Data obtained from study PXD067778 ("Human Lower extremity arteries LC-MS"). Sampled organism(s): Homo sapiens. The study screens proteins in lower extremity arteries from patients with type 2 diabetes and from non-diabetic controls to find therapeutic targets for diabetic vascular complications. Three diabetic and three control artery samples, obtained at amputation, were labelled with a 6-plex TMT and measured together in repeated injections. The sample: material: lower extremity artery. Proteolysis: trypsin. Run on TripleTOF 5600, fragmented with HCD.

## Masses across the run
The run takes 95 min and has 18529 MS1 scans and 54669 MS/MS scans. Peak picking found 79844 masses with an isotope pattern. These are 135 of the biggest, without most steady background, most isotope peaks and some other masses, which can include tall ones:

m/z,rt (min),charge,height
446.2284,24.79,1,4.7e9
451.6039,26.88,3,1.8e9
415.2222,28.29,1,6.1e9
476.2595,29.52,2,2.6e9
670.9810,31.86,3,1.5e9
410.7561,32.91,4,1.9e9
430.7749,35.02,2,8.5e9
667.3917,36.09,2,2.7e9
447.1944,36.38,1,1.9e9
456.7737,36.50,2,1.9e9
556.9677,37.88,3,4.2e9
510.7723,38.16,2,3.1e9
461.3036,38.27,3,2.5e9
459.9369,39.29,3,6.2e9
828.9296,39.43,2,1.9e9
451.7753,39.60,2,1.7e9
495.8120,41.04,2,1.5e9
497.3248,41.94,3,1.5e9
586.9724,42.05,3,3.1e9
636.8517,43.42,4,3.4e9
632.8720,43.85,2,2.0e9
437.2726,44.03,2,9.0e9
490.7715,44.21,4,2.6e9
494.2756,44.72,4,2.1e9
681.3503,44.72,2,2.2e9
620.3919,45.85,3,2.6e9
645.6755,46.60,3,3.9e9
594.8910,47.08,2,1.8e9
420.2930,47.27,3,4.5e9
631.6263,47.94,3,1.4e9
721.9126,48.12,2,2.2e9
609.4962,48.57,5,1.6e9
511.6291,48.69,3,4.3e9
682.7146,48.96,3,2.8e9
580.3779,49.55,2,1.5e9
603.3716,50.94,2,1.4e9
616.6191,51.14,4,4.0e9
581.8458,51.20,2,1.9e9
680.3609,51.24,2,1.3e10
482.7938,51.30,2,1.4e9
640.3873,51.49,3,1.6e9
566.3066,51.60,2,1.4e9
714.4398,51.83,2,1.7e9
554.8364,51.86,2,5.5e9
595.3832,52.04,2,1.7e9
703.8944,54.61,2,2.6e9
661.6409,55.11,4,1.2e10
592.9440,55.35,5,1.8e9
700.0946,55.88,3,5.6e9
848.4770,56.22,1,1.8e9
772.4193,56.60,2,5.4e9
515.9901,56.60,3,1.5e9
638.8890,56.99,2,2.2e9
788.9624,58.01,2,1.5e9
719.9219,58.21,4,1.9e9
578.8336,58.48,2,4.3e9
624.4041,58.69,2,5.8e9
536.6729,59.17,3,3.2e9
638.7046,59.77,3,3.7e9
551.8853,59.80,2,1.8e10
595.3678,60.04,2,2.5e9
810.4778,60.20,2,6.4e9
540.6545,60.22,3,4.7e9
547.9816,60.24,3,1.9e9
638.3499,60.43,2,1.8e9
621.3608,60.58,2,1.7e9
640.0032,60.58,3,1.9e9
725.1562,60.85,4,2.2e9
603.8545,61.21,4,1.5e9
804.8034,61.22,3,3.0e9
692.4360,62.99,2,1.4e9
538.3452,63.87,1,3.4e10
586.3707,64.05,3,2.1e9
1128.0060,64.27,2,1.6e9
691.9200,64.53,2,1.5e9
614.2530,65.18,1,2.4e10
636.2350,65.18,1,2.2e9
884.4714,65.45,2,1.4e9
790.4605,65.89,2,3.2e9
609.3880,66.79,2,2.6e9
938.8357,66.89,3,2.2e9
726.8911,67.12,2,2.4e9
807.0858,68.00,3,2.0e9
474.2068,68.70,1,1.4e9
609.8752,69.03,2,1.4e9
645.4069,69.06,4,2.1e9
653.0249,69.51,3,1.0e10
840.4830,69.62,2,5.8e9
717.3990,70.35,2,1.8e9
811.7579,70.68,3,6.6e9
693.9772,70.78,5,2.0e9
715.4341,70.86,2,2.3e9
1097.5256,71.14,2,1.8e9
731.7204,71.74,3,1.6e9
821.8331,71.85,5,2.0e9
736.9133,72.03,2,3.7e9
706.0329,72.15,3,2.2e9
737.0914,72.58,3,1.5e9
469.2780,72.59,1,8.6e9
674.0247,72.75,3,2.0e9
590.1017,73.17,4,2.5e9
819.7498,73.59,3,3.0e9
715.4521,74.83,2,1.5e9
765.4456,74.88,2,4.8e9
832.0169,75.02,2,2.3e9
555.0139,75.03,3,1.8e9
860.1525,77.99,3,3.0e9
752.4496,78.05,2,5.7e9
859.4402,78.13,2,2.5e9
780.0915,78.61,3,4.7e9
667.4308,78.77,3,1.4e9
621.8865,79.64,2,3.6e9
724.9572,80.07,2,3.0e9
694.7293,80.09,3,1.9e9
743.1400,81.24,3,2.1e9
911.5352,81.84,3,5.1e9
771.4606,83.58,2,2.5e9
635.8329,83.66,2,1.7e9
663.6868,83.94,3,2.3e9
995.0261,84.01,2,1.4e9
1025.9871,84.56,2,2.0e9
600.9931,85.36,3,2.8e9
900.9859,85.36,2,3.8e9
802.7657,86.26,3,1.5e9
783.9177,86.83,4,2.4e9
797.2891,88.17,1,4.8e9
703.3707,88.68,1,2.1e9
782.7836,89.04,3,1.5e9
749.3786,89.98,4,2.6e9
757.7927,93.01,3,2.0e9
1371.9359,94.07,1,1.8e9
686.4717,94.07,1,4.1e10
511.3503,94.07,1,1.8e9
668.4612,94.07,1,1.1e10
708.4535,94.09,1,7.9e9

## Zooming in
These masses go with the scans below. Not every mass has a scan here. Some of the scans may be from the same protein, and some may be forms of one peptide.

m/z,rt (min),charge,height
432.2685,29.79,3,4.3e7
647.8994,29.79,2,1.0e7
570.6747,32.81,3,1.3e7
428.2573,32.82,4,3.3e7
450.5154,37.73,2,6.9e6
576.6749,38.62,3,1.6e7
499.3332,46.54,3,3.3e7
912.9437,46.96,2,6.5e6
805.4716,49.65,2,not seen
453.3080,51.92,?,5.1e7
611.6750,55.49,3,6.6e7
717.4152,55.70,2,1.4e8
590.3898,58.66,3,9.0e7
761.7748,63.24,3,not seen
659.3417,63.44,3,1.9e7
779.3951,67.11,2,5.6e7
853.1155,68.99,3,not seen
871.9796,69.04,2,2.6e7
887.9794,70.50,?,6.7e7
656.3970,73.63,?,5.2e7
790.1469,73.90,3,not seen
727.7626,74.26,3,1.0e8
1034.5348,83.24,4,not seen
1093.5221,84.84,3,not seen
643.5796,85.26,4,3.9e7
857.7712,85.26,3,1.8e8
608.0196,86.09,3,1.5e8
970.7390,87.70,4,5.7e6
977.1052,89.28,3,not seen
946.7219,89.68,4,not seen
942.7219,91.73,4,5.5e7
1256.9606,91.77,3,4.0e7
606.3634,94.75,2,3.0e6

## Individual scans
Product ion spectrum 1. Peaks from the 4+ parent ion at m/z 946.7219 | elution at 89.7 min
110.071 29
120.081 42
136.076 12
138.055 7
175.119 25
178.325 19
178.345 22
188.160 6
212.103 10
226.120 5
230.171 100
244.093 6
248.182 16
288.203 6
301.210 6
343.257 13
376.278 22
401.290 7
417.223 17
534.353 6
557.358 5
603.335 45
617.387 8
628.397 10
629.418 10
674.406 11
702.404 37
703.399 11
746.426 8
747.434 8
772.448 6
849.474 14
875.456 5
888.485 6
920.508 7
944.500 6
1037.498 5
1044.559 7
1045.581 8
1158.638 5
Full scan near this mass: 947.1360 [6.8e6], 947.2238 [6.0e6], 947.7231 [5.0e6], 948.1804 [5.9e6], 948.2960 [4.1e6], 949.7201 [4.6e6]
Best hit: (tmt)-ATSNVFAM(ox)FDQSQIQEFK(tmt)EAFNMIDQNR (prob. 70%); or (tmt)-ATSNVFAMFDQSQIQEFK(tmt)EAFNM(ox)IDQNR (prob. 20%)
Same sequence; the site is what is uncertain.
From: Myosin regulatory light polypeptide 9 (MYL9, P24844) (or a close relative)
Fragment matches (top candidate):
110.071 29 unassigned
120.081 42 Imm-F
136.076 12 unassigned
138.055 7 unassigned
175.119 25 y1
178.325 19 unassigned
178.345 22 unassigned
188.160 6 unassigned
212.103 10 unassigned
226.120 5 unassigned
230.171 100 whole tag
244.093 6 unassigned
248.182 16 unassigned
288.203 6 unassigned
301.210 6 b1
343.257 13 unassigned
376.278 22 unassigned
401.290 7 unassigned
417.223 17 y3
534.353 6 unassigned
557.358 5 unassigned
603.335 45 b4
617.387 8 unassigned
628.397 10 unassigned
629.418 10 unassigned
674.406 11 a5
702.404 37 b5
703.399 11 unassigned
746.426 8 unassigned
747.434 8 unassigned
772.448 6 unassigned
849.474 14 b6
875.456 5 unassigned
888.485 6 unassigned
920.508 7 b7
944.500 6 unassigned
1037.498 5 y8
1044.559 7 unassigned
1045.581 8 unassigned
1158.638 5 unassigned

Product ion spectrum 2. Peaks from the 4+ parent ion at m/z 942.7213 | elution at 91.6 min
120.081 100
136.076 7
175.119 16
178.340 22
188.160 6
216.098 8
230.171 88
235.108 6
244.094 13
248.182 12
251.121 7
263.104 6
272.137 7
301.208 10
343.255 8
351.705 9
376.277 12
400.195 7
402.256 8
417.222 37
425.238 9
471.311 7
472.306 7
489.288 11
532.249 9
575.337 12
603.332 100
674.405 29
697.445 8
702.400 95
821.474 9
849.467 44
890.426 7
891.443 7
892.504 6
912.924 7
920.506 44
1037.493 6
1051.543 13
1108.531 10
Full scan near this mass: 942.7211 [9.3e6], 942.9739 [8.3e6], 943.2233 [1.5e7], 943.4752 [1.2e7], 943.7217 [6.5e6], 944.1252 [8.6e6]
Best hit: (tmt)-ATSNVFAMFDQSQIQEFK(tmt)EAFNMIDQNR (prob. 99%)
From: Myosin regulatory light polypeptide 9 (MYL9, P24844) (or a close relative)
Fragment matches:
120.081 100 Imm-F
136.076 7 unassigned
175.119 16 y1
178.340 22 unassigned
188.160 6 unassigned
216.098 8 internal QS
230.171 88 whole tag
235.108 6 internal FD-CO
244.094 13 internal DQ
248.182 12 unassigned
251.121 7 unassigned
263.104 6 internal FD
272.137 7 y2-NH3
301.208 10 b1
343.255 8 unassigned
351.705 9 unassigned
376.277 12 unassigned
400.195 7 y3-NH3
402.256 8 b2
417.222 37 y3
425.238 9 unassigned
471.311 7 unassigned
472.306 7 unassigned
489.288 11 b3
532.249 9 y4
575.337 12 a4
603.332 100 b4
674.405 29 a5
697.445 8 unassigned
702.400 95 b5
821.474 9 a6
849.467 44 b6
890.426 7 unassigned
891.443 7 unassigned
892.504 6 unassigned
912.924 7 unassigned
920.506 44 b7
1037.493 6 y8
1051.543 13 b8
1108.531 10 y9

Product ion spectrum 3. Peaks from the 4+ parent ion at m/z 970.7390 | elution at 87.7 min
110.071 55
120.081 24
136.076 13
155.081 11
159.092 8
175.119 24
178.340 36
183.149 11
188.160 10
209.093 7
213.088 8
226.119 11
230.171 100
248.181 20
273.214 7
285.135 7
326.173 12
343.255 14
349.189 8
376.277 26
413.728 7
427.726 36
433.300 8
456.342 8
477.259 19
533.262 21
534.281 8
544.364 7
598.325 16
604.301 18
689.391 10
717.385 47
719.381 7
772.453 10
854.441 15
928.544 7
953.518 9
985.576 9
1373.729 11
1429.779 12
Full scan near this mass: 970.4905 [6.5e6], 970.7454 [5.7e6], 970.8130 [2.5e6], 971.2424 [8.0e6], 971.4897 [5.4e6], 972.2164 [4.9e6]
Best hit: (tmt)-GMN(deam)ALHVLEMSANPLDNNGIEPGAFEGVTVFHIR (prob. 85%)
From: Asporin (ASPN, Q9BXN1)
Fragment matches:
110.071 55 Imm-H
120.081 24 Imm-F
136.076 13 unassigned
155.081 11 internal PG
159.092 8 unassigned
175.119 24 y1
178.340 36 unassigned
183.149 11 unassigned
188.160 10 unassigned
209.093 7 unassigned
213.088 8 unassigned
226.119 11 internal PGA
230.171 100 whole tag
248.181 20 unassigned
273.214 7 unassigned
285.135 7 internal FH
326.173 12 internal PLD
343.255 14 unassigned
349.189 8 unassigned
376.277 26 unassigned
413.728 7 unassigned
427.726 36 b6 2+
433.300 8 unassigned
456.342 8 unassigned
477.259 19 b7 2+
533.262 21 b3
534.281 8 unassigned
544.364 7 unassigned
598.325 16 b9 2+
604.301 18 b4
689.391 10 a5
717.385 47 b5
719.381 7 unassigned
772.453 10 y6
854.441 15 b6
928.544 7 y8
953.518 9 b7
985.576 9 unassigned
1373.729 11 unassigned
1429.779 12 y13

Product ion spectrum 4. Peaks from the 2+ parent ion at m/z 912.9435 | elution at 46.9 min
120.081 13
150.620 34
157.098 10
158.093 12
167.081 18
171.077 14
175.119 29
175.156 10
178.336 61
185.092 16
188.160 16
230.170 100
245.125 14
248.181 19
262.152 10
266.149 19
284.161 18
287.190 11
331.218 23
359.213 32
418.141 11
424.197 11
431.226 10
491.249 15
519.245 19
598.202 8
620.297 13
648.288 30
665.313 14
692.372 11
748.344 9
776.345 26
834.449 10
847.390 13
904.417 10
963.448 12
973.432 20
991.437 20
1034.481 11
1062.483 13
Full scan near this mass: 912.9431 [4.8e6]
Best hit: (tmt)-EC(cam)EQAGSAAPSVFSR (prob. 99%)
From: Musculoskeletal embryonic nuclear protein 1 (MUSTN1, Q8IVN3)
Fragment matches:
120.081 13 Imm-F
150.620 34 unassigned
157.098 10 internal PS-CO
158.093 12 y1-NH3
167.081 18 internal PS-H2O
171.077 14 unassigned
175.119 29 y1
175.156 10 unassigned
178.336 61 unassigned
185.092 16 internal PS
188.160 16 unassigned
230.170 100 whole tag
245.125 14 y2-NH3
248.181 19 unassigned
262.152 10 y2
266.149 19 internal PSV-H2O
284.161 18 internal PSV
287.190 11 unassigned
331.218 23 a1
359.213 32 b1
418.141 11 internal C(cam)EQ
424.197 11 unassigned
431.226 10 unassigned
491.249 15 a2
519.245 19 b2
598.202 8 unassigned
620.297 13 a3
648.288 30 b3
665.313 14 unassigned
692.372 11 y6
748.344 9 unassigned
776.345 26 b4
834.449 10 y8
847.390 13 b5
904.417 10 b6
963.448 12 a7
973.432 20 b7-H2O
991.437 20 b7
1034.481 11 a8
1062.483 13 b8

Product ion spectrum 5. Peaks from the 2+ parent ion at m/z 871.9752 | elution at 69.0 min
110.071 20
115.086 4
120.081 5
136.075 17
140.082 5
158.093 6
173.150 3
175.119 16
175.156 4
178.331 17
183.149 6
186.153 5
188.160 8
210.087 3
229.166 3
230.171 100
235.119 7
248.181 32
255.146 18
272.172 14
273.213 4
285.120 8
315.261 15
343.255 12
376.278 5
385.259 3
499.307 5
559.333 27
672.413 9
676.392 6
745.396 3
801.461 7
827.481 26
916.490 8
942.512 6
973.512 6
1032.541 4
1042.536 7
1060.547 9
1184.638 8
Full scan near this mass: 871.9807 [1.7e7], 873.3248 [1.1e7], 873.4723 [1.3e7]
Best hit: (tmt)-ITDIEN(deam)GSLANIPR (prob. 90%)
From: Asporin (ASPN, Q9BXN1)
Fragment matches:
110.071 20 unassigned
115.086 4 unassigned
120.081 5 unassigned
136.075 17 unassigned
140.082 5 unassigned
158.093 6 y1-NH3
173.150 3 unassigned
175.119 16 y1
175.156 4 unassigned
178.331 17 unassigned
183.149 6 unassigned
186.153 5 unassigned
188.160 8 unassigned
210.087 3 unassigned
229.166 3 unassigned
230.171 100 whole tag
235.119 7 unassigned
248.181 32 unassigned
255.146 18 y2-NH3
272.172 14 y2
273.213 4 unassigned
285.120 8 unassigned
315.261 15 a1
343.255 12 b1
376.278 5 unassigned
385.259 3 y3
499.307 5 y4
559.333 27 b3
672.413 9 b4
676.392 6 unassigned
745.396 3 unassigned
801.461 7 b5
827.481 26 y8
916.490 8 b6
942.512 6 y9
973.512 6 b7
1032.541 4 unassigned
1042.536 7 b8-H2O
1060.547 9 b8
1184.638 8 y11

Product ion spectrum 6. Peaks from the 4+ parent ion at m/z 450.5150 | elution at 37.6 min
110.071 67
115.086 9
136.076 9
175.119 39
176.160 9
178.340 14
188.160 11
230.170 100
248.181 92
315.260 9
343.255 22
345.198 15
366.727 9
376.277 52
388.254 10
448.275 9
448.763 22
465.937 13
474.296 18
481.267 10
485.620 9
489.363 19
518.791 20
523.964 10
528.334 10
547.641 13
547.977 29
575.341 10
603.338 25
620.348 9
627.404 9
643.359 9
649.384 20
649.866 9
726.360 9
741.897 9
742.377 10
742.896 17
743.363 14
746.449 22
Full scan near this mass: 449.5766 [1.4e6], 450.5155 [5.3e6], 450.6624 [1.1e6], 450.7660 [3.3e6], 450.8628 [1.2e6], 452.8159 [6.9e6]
Best hit: unassigned

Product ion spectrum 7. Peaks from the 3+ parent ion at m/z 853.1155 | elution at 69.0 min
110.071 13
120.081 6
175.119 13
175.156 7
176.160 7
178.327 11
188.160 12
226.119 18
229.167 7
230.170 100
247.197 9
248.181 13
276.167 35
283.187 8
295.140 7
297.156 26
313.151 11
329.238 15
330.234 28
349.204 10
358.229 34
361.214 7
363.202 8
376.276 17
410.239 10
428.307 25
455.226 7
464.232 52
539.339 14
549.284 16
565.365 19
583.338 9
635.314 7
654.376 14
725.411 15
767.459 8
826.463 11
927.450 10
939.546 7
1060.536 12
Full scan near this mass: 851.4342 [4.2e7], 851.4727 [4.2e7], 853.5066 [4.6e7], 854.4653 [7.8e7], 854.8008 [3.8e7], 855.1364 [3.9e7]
Best hit: (tmt)-VVHC(cam)SDLGLTSVPTNIPFDTR (prob. 99%)
From: Asporin (ASPN, Q9BXN1)
Fragment matches:
110.071 13 Imm-H
120.081 6 Imm-F
175.119 13 y1
175.156 7 unassigned
176.160 7 unassigned
178.327 11 unassigned
188.160 12 unassigned
226.119 18 unassigned
229.167 7 unassigned
230.170 100 whole tag
247.197 9 unassigned
248.181 13 unassigned
276.167 35 y2
283.187 8 b3 2+
295.140 7 internal PTN-H2O
297.156 26 unassigned
313.151 11 internal PTN
329.238 15 b1
330.234 28 unassigned
349.204 10 unassigned
358.229 34 unassigned
361.214 7 unassigned
363.202 8 b4 2+
376.276 17 unassigned
410.239 10 unassigned
428.307 25 b2
455.226 7 b6-H2O 2+
464.232 52 b6 2+
539.339 14 unassigned
549.284 16 b8 2+
565.365 19 b3
583.338 9 unassigned
635.314 7 y5
654.376 14 unassigned
725.411 15 unassigned
767.459 8 unassigned
826.463 11 unassigned
927.450 10 b6
939.546 7 unassigned
1060.536 12 y9

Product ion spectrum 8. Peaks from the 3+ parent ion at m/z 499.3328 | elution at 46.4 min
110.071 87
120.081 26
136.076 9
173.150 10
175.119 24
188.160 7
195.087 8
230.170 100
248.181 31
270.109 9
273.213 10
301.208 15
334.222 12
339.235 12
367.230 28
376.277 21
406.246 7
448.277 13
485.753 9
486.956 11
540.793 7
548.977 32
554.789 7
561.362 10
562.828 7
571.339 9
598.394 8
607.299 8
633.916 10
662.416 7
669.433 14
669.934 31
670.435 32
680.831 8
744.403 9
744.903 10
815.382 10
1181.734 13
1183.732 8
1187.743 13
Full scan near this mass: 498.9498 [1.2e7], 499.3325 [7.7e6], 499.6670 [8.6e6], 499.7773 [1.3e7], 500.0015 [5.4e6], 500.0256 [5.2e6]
Best hit: (tmt)-AFLTTK(tmt)K(tmt) (prob. 99%)
From: Asporin (ASPN, Q9BXN1)
Fragment matches:
110.071 87 unassigned
120.081 26 Imm-F
136.076 9 unassigned
173.150 10 unassigned
175.119 24 unassigned
188.160 7 unassigned
195.087 8 unassigned
230.170 100 whole tag
248.181 31 unassigned
270.109 9 unassigned
273.213 10 a1
301.208 15 b1
334.222 12 unassigned
339.235 12 unassigned
367.230 28 unassigned
376.277 21 y1
406.246 7 unassigned
448.277 13 b2
485.753 9 unassigned
486.956 11 unassigned
540.793 7 unassigned
548.977 32 unassigned
554.789 7 unassigned
561.362 10 b3
562.828 7 unassigned
571.339 9 unassigned
598.394 8 y6 2+
607.299 8 unassigned
633.916 10 unassigned
662.416 7 unassigned
669.433 14 unassigned
669.934 31 unassigned
670.435 32 unassigned
680.831 8 unassigned
744.403 9 unassigned
744.903 10 unassigned
815.382 10 unassigned
1181.734 13 unassigned
1183.732 8 unassigned
1187.743 13 unassigned

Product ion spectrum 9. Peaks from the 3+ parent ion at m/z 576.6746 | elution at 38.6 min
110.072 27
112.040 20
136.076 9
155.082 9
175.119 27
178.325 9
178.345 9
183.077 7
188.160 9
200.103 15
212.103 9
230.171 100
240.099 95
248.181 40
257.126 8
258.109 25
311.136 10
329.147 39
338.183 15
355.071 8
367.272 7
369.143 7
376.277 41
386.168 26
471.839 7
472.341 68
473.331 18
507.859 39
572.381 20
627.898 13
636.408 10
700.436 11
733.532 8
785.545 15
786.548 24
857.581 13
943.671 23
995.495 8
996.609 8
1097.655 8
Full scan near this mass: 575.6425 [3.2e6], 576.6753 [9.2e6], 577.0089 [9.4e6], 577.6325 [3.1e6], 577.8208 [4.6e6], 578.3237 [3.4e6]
Best hit: (ac)-SQAGAQEAPIK(tmt)K(tmt) (prob. 99%)
From: Musculoskeletal embryonic nuclear protein 1 (MUSTN1, Q8IVN3)
Fragment matches:
110.072 27 unassigned
112.040 20 unassigned
136.076 9 unassigned
155.082 9 unassigned
175.119 27 unassigned
178.325 9 unassigned
178.345 9 unassigned
183.077 7 unassigned
188.160 9 unassigned
200.103 15 internal QA
212.103 9 unassigned
230.171 100 whole tag
240.099 95 b2-H2O
248.181 40 unassigned
257.126 8 internal QAG
258.109 25 b2
311.136 10 b3-H2O
329.147 39 b3
338.183 15 unassigned
355.071 8 unassigned
367.272 7 y2 2+
369.143 7 b4-NH3
376.277 41 y1
386.168 26 b4
471.839 7 unassigned
472.341 68 y4 2+
473.331 18 unassigned
507.859 39 y5 2+
572.381 20 y6 2+
627.898 13 y7-NH3 2+
636.408 10 y7 2+
700.436 11 y9 2+
733.532 8 y2
785.545 15 unassigned
786.548 24 unassigned
857.581 13 unassigned
943.671 23 y4
995.495 8 unassigned
996.609 8 unassigned
1097.655 8 unassigned

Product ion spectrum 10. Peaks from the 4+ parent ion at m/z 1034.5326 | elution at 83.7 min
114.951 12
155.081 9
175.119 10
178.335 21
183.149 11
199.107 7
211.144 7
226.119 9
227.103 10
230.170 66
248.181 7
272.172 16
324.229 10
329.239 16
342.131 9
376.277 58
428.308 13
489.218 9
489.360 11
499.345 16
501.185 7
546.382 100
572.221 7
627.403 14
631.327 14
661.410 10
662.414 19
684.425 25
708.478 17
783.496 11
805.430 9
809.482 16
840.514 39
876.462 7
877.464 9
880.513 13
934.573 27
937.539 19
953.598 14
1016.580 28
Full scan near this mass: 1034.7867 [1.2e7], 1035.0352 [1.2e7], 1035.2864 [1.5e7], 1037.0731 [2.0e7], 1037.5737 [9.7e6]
Best hit: (tmt)-VVAQGVGIPEDSIFTMADRGEC(cam)VPGEQEPEPILIPR (prob. 90%)
From: Protein AMBP (AMBP, P02760)
Fragment matches:
114.951 12 unassigned
155.081 9 unassigned
175.119 10 y1
178.335 21 unassigned
183.149 11 unassigned
199.107 7 unassigned
211.144 7 unassigned
226.119 9 unassigned
227.103 10 unassigned
230.170 66 whole tag
248.181 7 unassigned
272.172 16 y2
324.229 10 internal PIL
329.239 16 b1
342.131 9 internal PED
376.277 58 unassigned
428.308 13 b2
489.218 9 unassigned
489.360 11 unassigned
499.345 16 b3
501.185 7 unassigned
546.382 100 unassigned
572.221 7 unassigned
627.403 14 b4
631.327 14 unassigned
661.410 10 unassigned
662.414 19 unassigned
684.425 25 b5
708.478 17 y6
783.496 11 b6
805.430 9 unassigned
809.482 16 unassigned
840.514 39 b7
876.462 7 unassigned
877.464 9 unassigned
880.513 13 unassigned
934.573 27 y8
937.539 19 unassigned
953.598 14 b8
1016.580 28 unassigned

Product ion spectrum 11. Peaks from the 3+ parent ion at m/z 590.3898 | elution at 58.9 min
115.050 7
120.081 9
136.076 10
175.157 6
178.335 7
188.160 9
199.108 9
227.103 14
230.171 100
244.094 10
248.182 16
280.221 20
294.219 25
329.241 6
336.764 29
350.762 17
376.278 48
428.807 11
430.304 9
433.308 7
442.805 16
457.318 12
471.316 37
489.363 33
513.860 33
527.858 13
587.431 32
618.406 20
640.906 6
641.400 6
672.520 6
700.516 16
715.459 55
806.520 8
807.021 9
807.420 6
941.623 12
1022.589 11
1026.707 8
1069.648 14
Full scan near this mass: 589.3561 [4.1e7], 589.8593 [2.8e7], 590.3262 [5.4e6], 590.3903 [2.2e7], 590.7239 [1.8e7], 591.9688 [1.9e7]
Best hit: (tmt)-K(tmt)IPSGLPELK(tmt) (prob. 99%)
From: Asporin (ASPN, Q9BXN1)
Fragment matches:
115.050 7 unassigned
120.081 9 unassigned
136.076 10 unassigned
175.157 6 unassigned
178.335 7 unassigned
188.160 9 unassigned
199.108 9 internal PE-CO
227.103 14 internal PE
230.171 100 whole tag
244.094 10 unassigned
248.182 16 unassigned
280.221 20 unassigned
294.219 25 b1 2+
329.241 6 unassigned
336.764 29 unassigned
350.762 17 b2 2+
376.278 48 y1
428.807 11 unassigned
430.304 9 unassigned
433.308 7 unassigned
442.805 16 b4 2+
457.318 12 unassigned
471.316 37 b5 2+
489.363 33 y2
513.860 33 unassigned
527.858 13 b6 2+
587.431 32 b1
618.406 20 y3
640.906 6 b8 2+
641.400 6 unassigned
672.520 6 a2
700.516 16 b2
715.459 55 y4
806.520 8 unassigned
807.021 9 unassigned
807.420 6 unassigned
941.623 12 b5
1022.589 11 unassigned
1026.707 8 unassigned
1069.648 14 y8

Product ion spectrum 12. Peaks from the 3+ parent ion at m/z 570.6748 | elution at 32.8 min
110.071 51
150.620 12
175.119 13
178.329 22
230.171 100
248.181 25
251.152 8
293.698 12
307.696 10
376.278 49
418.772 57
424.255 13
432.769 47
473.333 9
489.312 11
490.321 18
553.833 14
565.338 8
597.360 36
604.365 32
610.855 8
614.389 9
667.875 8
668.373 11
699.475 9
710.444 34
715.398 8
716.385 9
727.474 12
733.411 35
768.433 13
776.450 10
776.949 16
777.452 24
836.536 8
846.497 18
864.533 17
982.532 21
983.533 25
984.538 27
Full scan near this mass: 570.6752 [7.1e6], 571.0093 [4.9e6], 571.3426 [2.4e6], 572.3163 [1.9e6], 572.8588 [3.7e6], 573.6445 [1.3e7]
Best hit: (tmt)-VREIHLENNK(tmt) (prob. 99%)
From: Asporin (ASPN, Q9BXN1)
Fragment matches:
110.071 51 Imm-H
150.620 12 unassigned
175.119 13 unassigned
178.329 22 unassigned
230.171 100 whole tag
248.181 25 unassigned
251.152 8 internal IH
293.698 12 unassigned
307.696 10 b3 2+
376.278 49 y1
418.772 57 unassigned
424.255 13 b5-NH3 2+
432.769 47 b5 2+
473.333 9 unassigned
489.312 11 b6 2+
490.321 18 y2
553.833 14 b7 2+
565.338 8 unassigned
597.360 36 b3-NH3
604.365 32 y3
610.855 8 b8 2+
614.389 9 b3
667.875 8 b9 2+
668.373 11 b9 2+ 13C
699.475 9 a4
710.444 34 b4-NH3
715.398 8 y4-H2O
716.385 9 y4-NH3
727.474 12 b4
733.411 35 y4
768.433 13 unassigned
776.450 10 unassigned
776.949 16 unassigned
777.452 24 unassigned
836.536 8 a5
846.497 18 y5
864.533 17 b5
982.532 21 unassigned
983.533 25 unassigned
984.538 27 unassigned

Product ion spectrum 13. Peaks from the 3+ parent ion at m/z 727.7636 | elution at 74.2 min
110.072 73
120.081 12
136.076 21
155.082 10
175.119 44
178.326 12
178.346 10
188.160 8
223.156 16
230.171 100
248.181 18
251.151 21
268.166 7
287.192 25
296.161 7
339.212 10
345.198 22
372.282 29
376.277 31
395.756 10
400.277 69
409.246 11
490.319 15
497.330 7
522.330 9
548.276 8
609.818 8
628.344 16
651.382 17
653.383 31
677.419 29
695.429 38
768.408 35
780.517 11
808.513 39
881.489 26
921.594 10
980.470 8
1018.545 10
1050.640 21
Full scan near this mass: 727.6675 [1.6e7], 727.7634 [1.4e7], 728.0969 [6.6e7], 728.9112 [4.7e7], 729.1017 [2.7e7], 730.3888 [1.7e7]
Best hit: (tmt)-GLPPTLLELHLDYNK(tmt) (prob. 99%)
From: Asporin (ASPN, Q9BXN1)
Fragment matches:
110.072 73 Imm-H
120.081 12 unassigned
136.076 21 Imm-Y
155.082 10 unassigned
175.119 44 unassigned
178.326 12 unassigned
178.346 10 unassigned
188.160 8 unassigned
223.156 16 internal LH-CO
230.171 100 whole tag
248.181 18 unassigned
251.151 21 internal LH
268.166 7 unassigned
287.192 25 b1
296.161 7 internal PPT
339.212 10 unassigned
345.198 22 unassigned
372.282 29 a2
376.277 31 y1
395.756 10 unassigned
400.277 69 b2
409.246 11 internal LPPT
490.319 15 y2
497.330 7 b3
522.330 9 internal PPTLL
548.276 8 unassigned
609.818 8 unassigned
628.344 16 unassigned
651.382 17 unassigned
653.383 31 y3
677.419 29 b5-H2O
695.429 38 b5
768.408 35 y4
780.517 11 a6
808.513 39 b6
881.489 26 y5
921.594 10 b7
980.470 8 unassigned
1018.545 10 y6
1050.640 21 b8

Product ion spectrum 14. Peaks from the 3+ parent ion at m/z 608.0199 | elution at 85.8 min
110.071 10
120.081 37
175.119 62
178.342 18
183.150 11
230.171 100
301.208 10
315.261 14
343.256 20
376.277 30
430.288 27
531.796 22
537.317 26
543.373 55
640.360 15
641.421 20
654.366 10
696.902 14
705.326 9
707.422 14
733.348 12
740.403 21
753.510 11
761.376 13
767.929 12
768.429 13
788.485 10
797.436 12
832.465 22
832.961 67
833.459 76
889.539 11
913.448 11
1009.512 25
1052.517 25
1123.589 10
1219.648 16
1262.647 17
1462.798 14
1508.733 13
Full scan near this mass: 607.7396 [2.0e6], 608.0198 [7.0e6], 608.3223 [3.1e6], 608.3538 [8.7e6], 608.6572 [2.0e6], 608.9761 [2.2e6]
Best hit: unknown

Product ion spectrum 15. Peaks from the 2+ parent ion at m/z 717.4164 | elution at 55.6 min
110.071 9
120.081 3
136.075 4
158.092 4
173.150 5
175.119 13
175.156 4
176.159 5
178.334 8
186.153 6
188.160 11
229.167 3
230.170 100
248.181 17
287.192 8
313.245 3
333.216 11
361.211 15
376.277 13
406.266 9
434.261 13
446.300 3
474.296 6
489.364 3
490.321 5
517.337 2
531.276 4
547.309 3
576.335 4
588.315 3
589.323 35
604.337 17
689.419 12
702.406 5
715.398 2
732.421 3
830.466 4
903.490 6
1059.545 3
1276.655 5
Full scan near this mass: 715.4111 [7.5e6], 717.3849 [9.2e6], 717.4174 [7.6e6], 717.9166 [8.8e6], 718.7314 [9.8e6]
Best hit: (tmt)-MLDLQNNK(tmt) (prob. 99%)
From: Asporin (ASPN, Q9BXN1)
Fragment matches:
110.071 9 unassigned
120.081 3 unassigned
136.075 4 unassigned
158.092 4 unassigned
173.150 5 unassigned
175.119 13 unassigned
175.156 4 unassigned
176.159 5 unassigned
178.334 8 unassigned
186.153 6 unassigned
188.160 11 unassigned
229.167 3 unassigned
230.170 100 whole tag
248.181 17 unassigned
287.192 8 unassigned
313.245 3 unassigned
333.216 11 a1
361.211 15 b1
376.277 13 y1
406.266 9 unassigned
434.261 13 unassigned
446.300 3 a2
474.296 6 b2
489.364 3 unassigned
490.321 5 y2
517.337 2 unassigned
531.276 4 unassigned
547.309 3 unassigned
576.335 4 unassigned
588.315 3 unassigned
589.323 35 b3
604.337 17 unassigned
689.419 12 unassigned
702.406 5 b4
715.398 2 y4-NH3
732.421 3 y4
830.466 4 b5
903.490 6 unassigned
1059.545 3 unassigned
1276.655 5 unassigned

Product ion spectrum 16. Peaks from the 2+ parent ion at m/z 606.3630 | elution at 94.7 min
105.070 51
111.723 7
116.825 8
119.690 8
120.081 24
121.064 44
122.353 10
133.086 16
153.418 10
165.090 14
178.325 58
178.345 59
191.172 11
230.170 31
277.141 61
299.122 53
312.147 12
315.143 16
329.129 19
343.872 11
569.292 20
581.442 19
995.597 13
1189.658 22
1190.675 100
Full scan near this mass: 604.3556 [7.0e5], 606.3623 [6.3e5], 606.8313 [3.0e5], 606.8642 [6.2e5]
Best hit: unidentified

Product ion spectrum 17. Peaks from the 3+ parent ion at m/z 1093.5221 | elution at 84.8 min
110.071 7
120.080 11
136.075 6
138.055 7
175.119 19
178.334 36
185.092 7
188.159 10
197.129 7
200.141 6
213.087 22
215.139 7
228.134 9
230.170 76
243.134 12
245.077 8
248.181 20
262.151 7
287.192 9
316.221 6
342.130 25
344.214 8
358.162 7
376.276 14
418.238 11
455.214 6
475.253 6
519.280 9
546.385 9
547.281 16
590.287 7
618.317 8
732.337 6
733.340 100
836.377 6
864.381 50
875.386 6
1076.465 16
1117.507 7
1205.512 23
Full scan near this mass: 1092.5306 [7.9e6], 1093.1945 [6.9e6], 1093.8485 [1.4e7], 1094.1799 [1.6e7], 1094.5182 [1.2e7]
Best hit: (tmt)-GMEADMPDEINIDELLELESEEERSR (prob. 90%)
From: Protein phosphatase 1 regulatory subunit 14A (PPP1R14A, Q96A00)
Fragment matches:
110.071 7 unassigned
120.080 11 unassigned
136.075 6 unassigned
138.055 7 unassigned
175.119 19 y1
178.334 36 unassigned
185.092 7 internal PD-CO
188.159 10 unassigned
197.129 7 unassigned
200.141 6 internal IN-CO
213.087 22 internal PD
215.139 7 internal EI-CO
228.134 9 internal IN
230.170 76 whole tag
243.134 12 internal EI
245.077 8 internal DE
248.181 20 unassigned
262.151 7 y2
287.192 9 b1
316.221 6 unassigned
342.130 25 internal PDE
344.214 8 unassigned
358.162 7 internal DEI
376.276 14 unassigned
418.238 11 b2
455.214 6 internal PDEI
475.253 6 unassigned
519.280 9 a3
546.385 9 unassigned
547.281 16 b3
590.287 7 unassigned
618.317 8 b4
732.337 6 unassigned
733.340 100 b5
836.377 6 unassigned
864.381 50 b6
875.386 6 y7-NH3
1076.465 16 b8
1117.507 7 y9-NH3
1205.512 23 b9

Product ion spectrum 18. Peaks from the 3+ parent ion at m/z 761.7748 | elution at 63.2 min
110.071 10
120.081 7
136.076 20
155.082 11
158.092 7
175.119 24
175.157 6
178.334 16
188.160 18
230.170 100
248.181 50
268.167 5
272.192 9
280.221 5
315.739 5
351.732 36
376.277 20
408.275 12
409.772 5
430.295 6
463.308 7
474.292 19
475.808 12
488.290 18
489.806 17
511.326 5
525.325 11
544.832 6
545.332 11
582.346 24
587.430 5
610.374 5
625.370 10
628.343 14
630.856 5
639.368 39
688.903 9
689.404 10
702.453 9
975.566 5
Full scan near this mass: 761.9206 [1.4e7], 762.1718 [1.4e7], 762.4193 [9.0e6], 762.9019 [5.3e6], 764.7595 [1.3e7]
Best hit: (tmt)-K(tmt)MQELLQTQDFSK(tmt) (prob. 90%)
From: EH domain-containing protein 1 (EHD1, Q9H4M9)
Fragment matches:
110.071 10 unassigned
120.081 7 Imm-F
136.076 20 unassigned
155.082 11 unassigned
158.092 7 unassigned
175.119 24 unassigned
175.157 6 unassigned
178.334 16 unassigned
188.160 18 unassigned
230.170 100 whole tag
248.181 50 unassigned
268.167 5 unassigned
272.192 9 unassigned
280.221 5 unassigned
315.739 5 unassigned
351.732 36 unassigned
376.277 20 y1
408.275 12 unassigned
409.772 5 unassigned
430.295 6 unassigned
463.308 7 y2
474.292 19 unassigned
475.808 12 unassigned
488.290 18 b4 2+
489.806 17 unassigned
511.326 5 unassigned
525.325 11 unassigned
544.832 6 b5 2+
545.332 11 unassigned
582.346 24 unassigned
587.430 5 b1
610.374 5 y3
625.370 10 unassigned
628.343 14 unassigned
630.856 5 unassigned
639.368 39 unassigned
688.903 9 unassigned
689.404 10 unassigned
702.453 9 unassigned
975.566 5 b4

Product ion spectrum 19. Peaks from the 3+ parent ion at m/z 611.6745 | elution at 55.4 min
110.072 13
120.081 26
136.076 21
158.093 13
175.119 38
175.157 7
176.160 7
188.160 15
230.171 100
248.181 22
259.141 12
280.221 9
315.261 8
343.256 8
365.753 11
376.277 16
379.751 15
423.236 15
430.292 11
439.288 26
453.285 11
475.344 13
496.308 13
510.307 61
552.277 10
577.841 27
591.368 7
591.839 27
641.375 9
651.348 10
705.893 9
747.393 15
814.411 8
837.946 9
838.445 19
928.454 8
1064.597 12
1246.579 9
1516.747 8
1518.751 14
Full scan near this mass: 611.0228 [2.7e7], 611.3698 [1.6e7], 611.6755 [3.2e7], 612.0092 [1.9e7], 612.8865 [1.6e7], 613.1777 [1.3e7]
Best hit: (tmt)-K(tmt)GNFNYVEFTR (prob. 99%)
From: Myosin regulatory light polypeptide 9 (MYL9, P24844)
Fragment matches:
110.072 13 unassigned
120.081 26 Imm-F
136.076 21 Imm-Y
158.093 13 y1-NH3
175.119 38 y1
175.157 7 unassigned
176.160 7 unassigned
188.160 15 unassigned
230.171 100 whole tag
248.181 22 unassigned
259.141 12 y2-NH3
280.221 9 unassigned
315.261 8 unassigned
343.256 8 unassigned
365.753 11 unassigned
376.277 16 unassigned
379.751 15 b3 2+
423.236 15 y3
430.292 11 unassigned
439.288 26 unassigned
453.285 11 b4 2+
475.344 13 unassigned
496.308 13 unassigned
510.307 61 b5 2+
552.277 10 y4
577.841 27 unassigned
591.368 7 unassigned
591.839 27 b6 2+
641.375 9 b7 2+
651.348 10 y5
705.893 9 b8 2+
747.393 15 unassigned
814.411 8 y6
837.946 9 unassigned
838.445 19 unassigned
928.454 8 y7
1064.597 12 unassigned
1246.579 9 y10
1516.747 8 unassigned
1518.751 14 unassigned

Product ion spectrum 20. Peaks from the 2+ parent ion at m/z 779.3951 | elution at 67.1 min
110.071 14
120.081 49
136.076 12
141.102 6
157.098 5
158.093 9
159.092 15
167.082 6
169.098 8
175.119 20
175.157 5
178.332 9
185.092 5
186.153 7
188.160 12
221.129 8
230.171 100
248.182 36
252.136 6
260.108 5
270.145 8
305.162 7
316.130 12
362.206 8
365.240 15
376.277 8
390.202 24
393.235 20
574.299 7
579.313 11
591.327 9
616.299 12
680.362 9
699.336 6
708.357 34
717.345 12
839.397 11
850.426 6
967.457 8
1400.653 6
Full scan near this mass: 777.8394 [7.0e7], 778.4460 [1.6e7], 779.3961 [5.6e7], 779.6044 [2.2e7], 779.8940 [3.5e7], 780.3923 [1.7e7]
Best hit: (tmt)-YWEMQPATFR (prob. 99%)
From: Asporin (ASPN, Q9BXN1)
Fragment matches:
110.071 14 unassigned
120.081 49 Imm-F
136.076 12 Imm-Y
141.102 6 internal PA-CO
157.098 5 unassigned
158.093 9 y1-NH3
159.092 15 Imm-W
167.082 6 unassigned
169.098 8 internal PA
175.119 20 y1
175.157 5 unassigned
178.332 9 unassigned
185.092 5 unassigned
186.153 7 unassigned
188.160 12 unassigned
221.129 8 unassigned
230.171 100 whole tag
248.182 36 unassigned
252.136 6 internal PAT-H2O
260.108 5 internal MQ
270.145 8 internal PAT
305.162 7 y2-NH3
316.130 12 internal WE
362.206 8 unassigned
365.240 15 a1
376.277 8 unassigned
390.202 24 unassigned
393.235 20 b1
574.299 7 y5-NH3
579.313 11 b2
591.327 9 y5
616.299 12 unassigned
680.362 9 a3
699.336 6 unassigned
708.357 34 b3
717.345 12 unassigned
839.397 11 b4
850.426 6 y7
967.457 8 b5
1400.653 6 unassigned

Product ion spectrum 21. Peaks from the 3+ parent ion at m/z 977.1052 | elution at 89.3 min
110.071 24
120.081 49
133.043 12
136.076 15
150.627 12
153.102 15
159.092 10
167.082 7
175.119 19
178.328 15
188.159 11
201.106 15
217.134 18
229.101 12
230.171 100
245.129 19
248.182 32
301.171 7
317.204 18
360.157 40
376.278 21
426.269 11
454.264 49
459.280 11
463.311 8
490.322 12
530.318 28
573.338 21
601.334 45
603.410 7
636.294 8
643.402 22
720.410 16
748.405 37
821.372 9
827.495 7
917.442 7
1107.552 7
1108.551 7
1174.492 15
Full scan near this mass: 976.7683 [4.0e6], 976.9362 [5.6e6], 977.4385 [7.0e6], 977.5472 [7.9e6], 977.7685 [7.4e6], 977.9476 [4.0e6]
Best hit: (tmt)-SHFFPFDLFPMC(cam)PFGC(cam)QC(cam)YSR (prob. 90%)
From: Asporin (ASPN, Q9BXN1)
Fragment matches:
110.071 24 Imm-H
120.081 49 Imm-F
133.043 12 Imm-C(cam)
136.076 15 Imm-Y
150.627 12 unassigned
153.102 15 unassigned
159.092 10 unassigned
167.082 7 unassigned
175.119 19 y1
178.328 15 unassigned
188.159 11 unassigned
201.106 15 internal PM-CO
217.134 18 unassigned
229.101 12 internal PM
230.171 100 whole tag
245.129 19 y2-NH3
248.182 32 unassigned
301.171 7 b3 2+
317.204 18 b1
360.157 40 internal PFD
376.278 21 unassigned
426.269 11 a2
454.264 49 b2
459.280 11 unassigned
463.311 8 unassigned
490.322 12 unassigned
530.318 28 unassigned
573.338 21 a3
601.334 45 b3
603.410 7 unassigned
636.294 8 unassigned
643.402 22 unassigned
720.410 16 a4
748.405 37 b4
821.372 9 unassigned
827.495 7 unassigned
917.442 7 unassigned
1107.552 7 b7
1108.551 7 b7 13C
1174.492 15 y9

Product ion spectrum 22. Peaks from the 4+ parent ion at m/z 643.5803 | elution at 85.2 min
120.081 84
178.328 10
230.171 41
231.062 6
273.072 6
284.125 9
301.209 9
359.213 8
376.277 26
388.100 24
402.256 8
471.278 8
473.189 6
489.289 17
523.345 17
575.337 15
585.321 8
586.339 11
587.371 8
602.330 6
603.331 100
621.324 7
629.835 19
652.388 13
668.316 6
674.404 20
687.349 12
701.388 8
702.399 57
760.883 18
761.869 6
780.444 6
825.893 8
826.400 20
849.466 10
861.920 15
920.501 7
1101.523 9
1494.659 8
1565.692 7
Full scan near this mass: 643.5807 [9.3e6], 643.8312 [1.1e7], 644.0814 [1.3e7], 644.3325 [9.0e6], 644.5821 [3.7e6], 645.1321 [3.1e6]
Compared with scan 2, the neutral mass is about 1196.56 Da lighter. The peaks in common include that scan's b1, b2, b3, b4, b5, b6 and b7.
Best hit: (tmt)-ATSNVFAMFDQSQIQEFK(tmt), carrying a sodium ion in place of a proton (+21.982 Da) at an undetermined site (prob. 90%)
From: Myosin regulatory light polypeptide 9 (MYL9, P24844) (or a close relative)
Fragment matches:
120.081 84 Imm-F
178.328 10 unassigned
230.171 41 whole tag
231.062 6 unassigned
273.072 6 unassigned
284.125 9 unassigned
301.209 9 b1
359.213 8 unassigned
376.277 26 y1
388.100 24 unassigned
402.256 8 b2
471.278 8 b3-H2O
473.189 6 unassigned
489.289 17 b3
523.345 17 y2
575.337 15 a4
585.321 8 b4-H2O
586.339 11 unassigned
587.371 8 unassigned
602.330 6 unassigned
603.331 100 b4
621.324 7 unassigned
629.835 19 unassigned
652.388 13 y3
668.316 6 unassigned
674.404 20 a5
687.349 12 y9 2+
701.388 8 unassigned
702.399 57 b5
760.883 18 y10 2+
761.869 6 unassigned
780.444 6 y4
825.893 8 unassigned
826.400 20 y11 2+
849.466 10 b6
861.920 15 y12 2+
920.501 7 b7
1101.523 9 unassigned
1494.659 8 unassigned
1565.692 7 unassigned

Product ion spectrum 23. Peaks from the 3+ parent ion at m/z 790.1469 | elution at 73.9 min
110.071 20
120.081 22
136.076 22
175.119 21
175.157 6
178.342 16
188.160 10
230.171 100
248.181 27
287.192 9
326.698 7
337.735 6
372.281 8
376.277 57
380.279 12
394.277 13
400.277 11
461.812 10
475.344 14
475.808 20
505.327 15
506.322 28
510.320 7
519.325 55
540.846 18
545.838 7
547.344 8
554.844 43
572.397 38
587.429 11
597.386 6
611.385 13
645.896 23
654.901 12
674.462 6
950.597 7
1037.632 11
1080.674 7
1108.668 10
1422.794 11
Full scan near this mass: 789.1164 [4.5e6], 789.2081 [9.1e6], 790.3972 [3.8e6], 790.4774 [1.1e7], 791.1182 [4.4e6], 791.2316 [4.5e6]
Best hit: (tmt)-K(tmt)SLYSAISLFNNPVK(tmt) (prob. 99%)
From: Asporin (ASPN, Q9BXN1)
Fragment matches:
110.071 20 unassigned
120.081 22 Imm-F
136.076 22 Imm-Y
175.119 21 unassigned
175.157 6 unassigned
178.342 16 unassigned
188.160 10 unassigned
230.171 100 whole tag
248.181 27 unassigned
287.192 9 unassigned
326.698 7 unassigned
337.735 6 b2 2+
372.281 8 unassigned
376.277 57 y1
380.279 12 unassigned
394.277 13 b3 2+
400.277 11 unassigned
461.812 10 unassigned
475.344 14 y2
475.808 20 b4 2+
505.327 15 unassigned
506.322 28 unassigned
510.320 7 b5-H2O 2+
519.325 55 b5 2+
540.846 18 unassigned
545.838 7 b6-H2O 2+
547.344 8 unassigned
554.844 43 b6 2+
572.397 38 y3
587.429 11 b1
597.386 6 unassigned
611.385 13 b7 2+
645.896 23 b8-H2O 2+
654.901 12 b8 2+
674.462 6 b2
950.597 7 unassigned
1037.632 11 b5
1080.674 7 unassigned
1108.668 10 unassigned
1422.794 11 unassigned

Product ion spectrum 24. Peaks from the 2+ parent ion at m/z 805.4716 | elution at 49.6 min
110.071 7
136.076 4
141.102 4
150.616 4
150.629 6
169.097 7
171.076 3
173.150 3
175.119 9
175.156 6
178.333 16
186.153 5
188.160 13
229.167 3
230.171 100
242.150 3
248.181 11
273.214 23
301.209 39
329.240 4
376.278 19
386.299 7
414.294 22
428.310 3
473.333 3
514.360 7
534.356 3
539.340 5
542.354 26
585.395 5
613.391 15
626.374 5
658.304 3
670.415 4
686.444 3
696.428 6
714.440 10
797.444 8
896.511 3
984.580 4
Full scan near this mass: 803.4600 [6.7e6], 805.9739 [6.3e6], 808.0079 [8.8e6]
Best hit: (tmt)-ALQATVGNSYK(tmt) (prob. 99%)
From: Lysosome-associated membrane glycoprotein 1 (LAMP1, P11279)
Fragment matches:
110.071 7 unassigned
136.076 4 Imm-Y
141.102 4 unassigned
150.616 4 unassigned
150.629 6 unassigned
169.097 7 unassigned
171.076 3 unassigned
173.150 3 unassigned
175.119 9 unassigned
175.156 6 unassigned
178.333 16 unassigned
186.153 5 unassigned
188.160 13 unassigned
229.167 3 unassigned
230.171 100 whole tag
242.150 3 internal LQ
248.181 11 unassigned
273.214 23 a1
301.209 39 b1
329.240 4 unassigned
376.278 19 y1
386.299 7 a2
414.294 22 b2
428.310 3 unassigned
473.333 3 unassigned
514.360 7 a3
534.356 3 unassigned
539.340 5 y2
542.354 26 b3
585.395 5 a4
613.391 15 b4
626.374 5 y3
658.304 3 unassigned
670.415 4 unassigned
686.444 3 a5
696.428 6 b5-H2O
714.440 10 b5
797.444 8 y5
896.511 3 y6
984.580 4 b8

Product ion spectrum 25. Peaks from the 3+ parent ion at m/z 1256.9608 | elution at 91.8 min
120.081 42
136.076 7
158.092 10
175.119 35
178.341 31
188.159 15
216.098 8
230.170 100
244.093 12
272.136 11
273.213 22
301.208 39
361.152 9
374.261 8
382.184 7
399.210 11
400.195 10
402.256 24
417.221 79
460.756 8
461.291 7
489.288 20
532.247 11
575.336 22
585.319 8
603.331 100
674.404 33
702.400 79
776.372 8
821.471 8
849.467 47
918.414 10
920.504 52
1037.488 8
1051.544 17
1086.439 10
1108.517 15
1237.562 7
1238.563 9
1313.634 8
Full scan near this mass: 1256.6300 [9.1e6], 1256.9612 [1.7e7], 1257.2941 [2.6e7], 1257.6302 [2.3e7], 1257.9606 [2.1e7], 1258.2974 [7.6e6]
Best hit: (tmt)-ATSNVFAMFDQSQIQEFK(tmt)EAFNMIDQNR with an M+1 precursor (prob. 95%)
From: Myosin regulatory light polypeptide 9 (MYL9, P24844) (or a close relative)
Fragment matches:
120.081 42 Imm-F
136.076 7 unassigned
158.092 10 y1-NH3
175.119 35 y1
178.341 31 unassigned
188.159 15 unassigned
216.098 8 internal QS
230.170 100 whole tag
244.093 12 internal DQ
272.136 11 y2-NH3
273.213 22 a1
301.208 39 b1
361.152 9 unassigned
374.261 8 a2
382.184 7 unassigned
399.210 11 y3-H2O
400.195 10 y3-NH3
402.256 24 b2
417.221 79 y3
460.756 8 unassigned
461.291 7 a3
489.288 20 b3
532.247 11 y4
575.336 22 a4
585.319 8 b4-H2O
603.331 100 b4
674.404 33 a5
702.400 79 b5
776.372 8 y6
821.471 8 a6
849.467 47 b6
918.414 10 unassigned
920.504 52 b7
1037.488 8 y8
1051.544 17 b8
1086.439 10 unassigned
1108.517 15 y9
1237.562 7 y10
1238.563 9 y10 13C
1313.634 8 b10

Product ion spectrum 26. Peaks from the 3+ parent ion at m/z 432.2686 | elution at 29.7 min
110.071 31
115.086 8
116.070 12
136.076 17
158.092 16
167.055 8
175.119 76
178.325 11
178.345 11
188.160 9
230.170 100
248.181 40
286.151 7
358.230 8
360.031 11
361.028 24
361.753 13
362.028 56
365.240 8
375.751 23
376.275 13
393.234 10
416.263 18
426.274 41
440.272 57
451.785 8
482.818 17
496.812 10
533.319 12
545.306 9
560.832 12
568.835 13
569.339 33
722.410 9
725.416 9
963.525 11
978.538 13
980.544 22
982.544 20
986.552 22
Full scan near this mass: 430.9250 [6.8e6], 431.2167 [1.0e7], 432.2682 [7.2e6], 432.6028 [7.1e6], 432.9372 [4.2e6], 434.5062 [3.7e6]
Best hit: (tmt)-YEK(tmt)LAGR (prob. 85%)
From: Transcription factor MafA (MAFA, Q8NHW3)
Fragment matches:
110.071 31 unassigned
115.086 8 unassigned
116.070 12 unassigned
136.076 17 Imm-Y
158.092 16 y1-NH3
167.055 8 unassigned
175.119 76 y1
178.325 11 unassigned
178.345 11 unassigned
188.160 9 unassigned
230.170 100 whole tag
248.181 40 unassigned
286.151 7 y3-NH3
358.230 8 unassigned
360.031 11 unassigned
361.028 24 unassigned
361.753 13 unassigned
362.028 56 unassigned
365.240 8 a1
375.751 23 unassigned
376.275 13 unassigned
393.234 10 b1
416.263 18 y4
426.274 41 unassigned
440.272 57 b3 2+
451.785 8 y6 2+
482.818 17 unassigned
496.812 10 b4 2+
533.319 12 unassigned
545.306 9 unassigned
560.832 12 unassigned
568.835 13 unassigned
569.339 33 unassigned
722.410 9 unassigned
725.416 9 unassigned
963.525 11 unassigned
978.538 13 unassigned
980.544 22 unassigned
982.544 20 unassigned
986.552 22 unassigned

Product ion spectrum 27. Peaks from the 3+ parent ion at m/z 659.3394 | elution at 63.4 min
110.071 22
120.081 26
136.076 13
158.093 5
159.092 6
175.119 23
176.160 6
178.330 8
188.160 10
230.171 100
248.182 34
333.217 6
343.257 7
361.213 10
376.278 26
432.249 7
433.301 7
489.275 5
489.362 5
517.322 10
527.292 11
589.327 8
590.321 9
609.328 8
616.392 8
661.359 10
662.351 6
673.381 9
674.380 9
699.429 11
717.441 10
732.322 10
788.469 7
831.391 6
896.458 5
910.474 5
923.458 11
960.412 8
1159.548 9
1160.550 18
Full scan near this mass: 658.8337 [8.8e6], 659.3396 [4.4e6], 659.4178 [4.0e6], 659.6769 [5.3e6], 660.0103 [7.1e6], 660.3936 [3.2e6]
Best hit: (tmt)-MAGTAFDFENMK(tmt)R (prob. 90%)
From: Rab GDP dissociation inhibitor alpha (GDI1, P31150)
Fragment matches:
110.071 22 unassigned
120.081 26 Imm-F
136.076 13 unassigned
158.093 5 y1-NH3
159.092 6 unassigned
175.119 23 y1
176.160 6 unassigned
178.330 8 unassigned
188.160 10 unassigned
230.171 100 whole tag
248.182 34 unassigned
333.217 6 a1
343.257 7 unassigned
361.213 10 b1
376.278 26 unassigned
432.249 7 b2
433.301 7 unassigned
489.275 5 b3
489.362 5 unassigned
517.322 10 unassigned
527.292 11 y6 2+
589.327 8 unassigned
590.321 9 b4
609.328 8 unassigned
616.392 8 unassigned
661.359 10 b5
662.351 6 unassigned
673.381 9 unassigned
674.380 9 unassigned
699.429 11 unassigned
717.441 10 unassigned
732.322 10 unassigned
788.469 7 unassigned
831.391 6 unassigned
896.458 5 unassigned
910.474 5 unassigned
923.458 11 b7
960.412 8 unassigned
1159.548 9 unassigned
1160.550 18 unassigned
Another precursor seems to contribute: (tmt)-LSSVTAADTAVYYC(cam)AR (3+, m/z 659.68): 517.32 b3; 616.39 b4; 717.44 b5; 732.32 y5; 831.39 y6

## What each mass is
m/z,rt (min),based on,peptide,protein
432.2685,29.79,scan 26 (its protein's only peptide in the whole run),(tmt)-YEK(tmt)LAGR,MAFA (rests on one peptide)
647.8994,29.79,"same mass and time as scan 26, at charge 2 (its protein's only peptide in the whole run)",(tmt)-YEK(tmt)LAGR,MAFA (rests on one peptide)
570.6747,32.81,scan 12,(tmt)-VREIHLENNK(tmt),ASPN
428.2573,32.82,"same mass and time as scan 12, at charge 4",(tmt)-VREIHLENNK(tmt),ASPN
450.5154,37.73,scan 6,unknown,-
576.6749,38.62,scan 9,(ac)-SQAGAQEAPIK(tmt)K(tmt),MUSTN1
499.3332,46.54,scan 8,(tmt)-AFLTTK(tmt)K(tmt),ASPN
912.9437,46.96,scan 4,(tmt)-EC(cam)EQAGSAAPSVFSR,MUSTN1
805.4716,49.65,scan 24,(tmt)-ALQATVGNSYK(tmt),LAMP1
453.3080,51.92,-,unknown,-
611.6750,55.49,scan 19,(tmt)-K(tmt)GNFNYVEFTR,MYL9
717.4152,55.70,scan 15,(tmt)-MLDLQNNK(tmt),ASPN
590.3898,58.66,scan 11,(tmt)-K(tmt)IPSGLPELK(tmt),ASPN
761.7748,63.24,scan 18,(tmt)-K(tmt)MQELLQTQDFSK(tmt),EHD1
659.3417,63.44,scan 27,(tmt)-MAGTAFDFENMK(tmt)R,GDI1
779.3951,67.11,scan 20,(tmt)-YWEMQPATFR,ASPN
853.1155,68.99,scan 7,(tmt)-VVHC(cam)SDLGLTSVPTNIPFDTR,ASPN
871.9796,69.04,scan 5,(tmt)-ITDIEN(deam)GSLANIPR,ASPN
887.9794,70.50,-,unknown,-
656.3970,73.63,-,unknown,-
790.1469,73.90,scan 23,(tmt)-K(tmt)SLYSAISLFNNPVK(tmt),ASPN
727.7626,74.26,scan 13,(tmt)-GLPPTLLELHLDYNK(tmt),ASPN
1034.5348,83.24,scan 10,(tmt)-VVAQGVGIPEDSIFTMADRGEC(cam)VPGEQEPEPILIPR,AMBP
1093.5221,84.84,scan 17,(tmt)-GMEADMPDEINIDELLELESEEERSR,PPP1R14A
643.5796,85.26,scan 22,(tmt)-ATSNVFAMFDQSQIQEFK(tmt) with a sodium ion in place of a proton (+21.982 Da); the site is not settled,MYL9 (or a close relative)
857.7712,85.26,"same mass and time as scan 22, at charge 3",(tmt)-ATSNVFAMFDQSQIQEFK(tmt) with a sodium ion in place of a proton (+21.982 Da); the site is not settled,MYL9 (or a close relative)
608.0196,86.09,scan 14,unknown,-
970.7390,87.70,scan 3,(tmt)-GMN(deam)ALHVLEMSANPLDNNGIEPGAFEGVTVFHIR,ASPN
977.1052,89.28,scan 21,(tmt)-SHFFPFDLFPMC(cam)PFGC(cam)QC(cam)YSR,ASPN
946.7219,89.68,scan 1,(tmt)-ATSNVFAM(ox)FDQSQIQEFK(tmt)EAFNMIDQNR (site uncertain),MYL9 (or a close relative)
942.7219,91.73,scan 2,(tmt)-ATSNVFAMFDQSQIQEFK(tmt)EAFNMIDQNR,MYL9 (or a close relative)
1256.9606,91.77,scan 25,(tmt)-ATSNVFAMFDQSQIQEFK(tmt)EAFNMIDQNR with an M+1 precursor,MYL9 (or a close relative)
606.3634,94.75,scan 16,unknown,-

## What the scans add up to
- Scans 1, 2, 19, 22 and 25: 3 peptides of Myosin regulatory light polypeptide 9 (MYL9, P24844). These scans cover residues 18-45 and 151-161 of its 172 residues. 2 of the peptides could also come from a close relative.
- Scans 3, 5, 7, 8, 11, 12, 13, 15, 20, 21 and 23: 11 peptides of Asporin (ASPN, Q9BXN1). These scans cover residues 64-113, 145-151, 193-226, 238-252, 277-300, 303-312 and 341-365 of its 380 residues.
- Scans 4 and 9: 2 peptides of Musculoskeletal embryonic nuclear protein 1 (MUSTN1, Q8IVN3). These scans cover residues 2-13 and 46-60 of its 82 residues.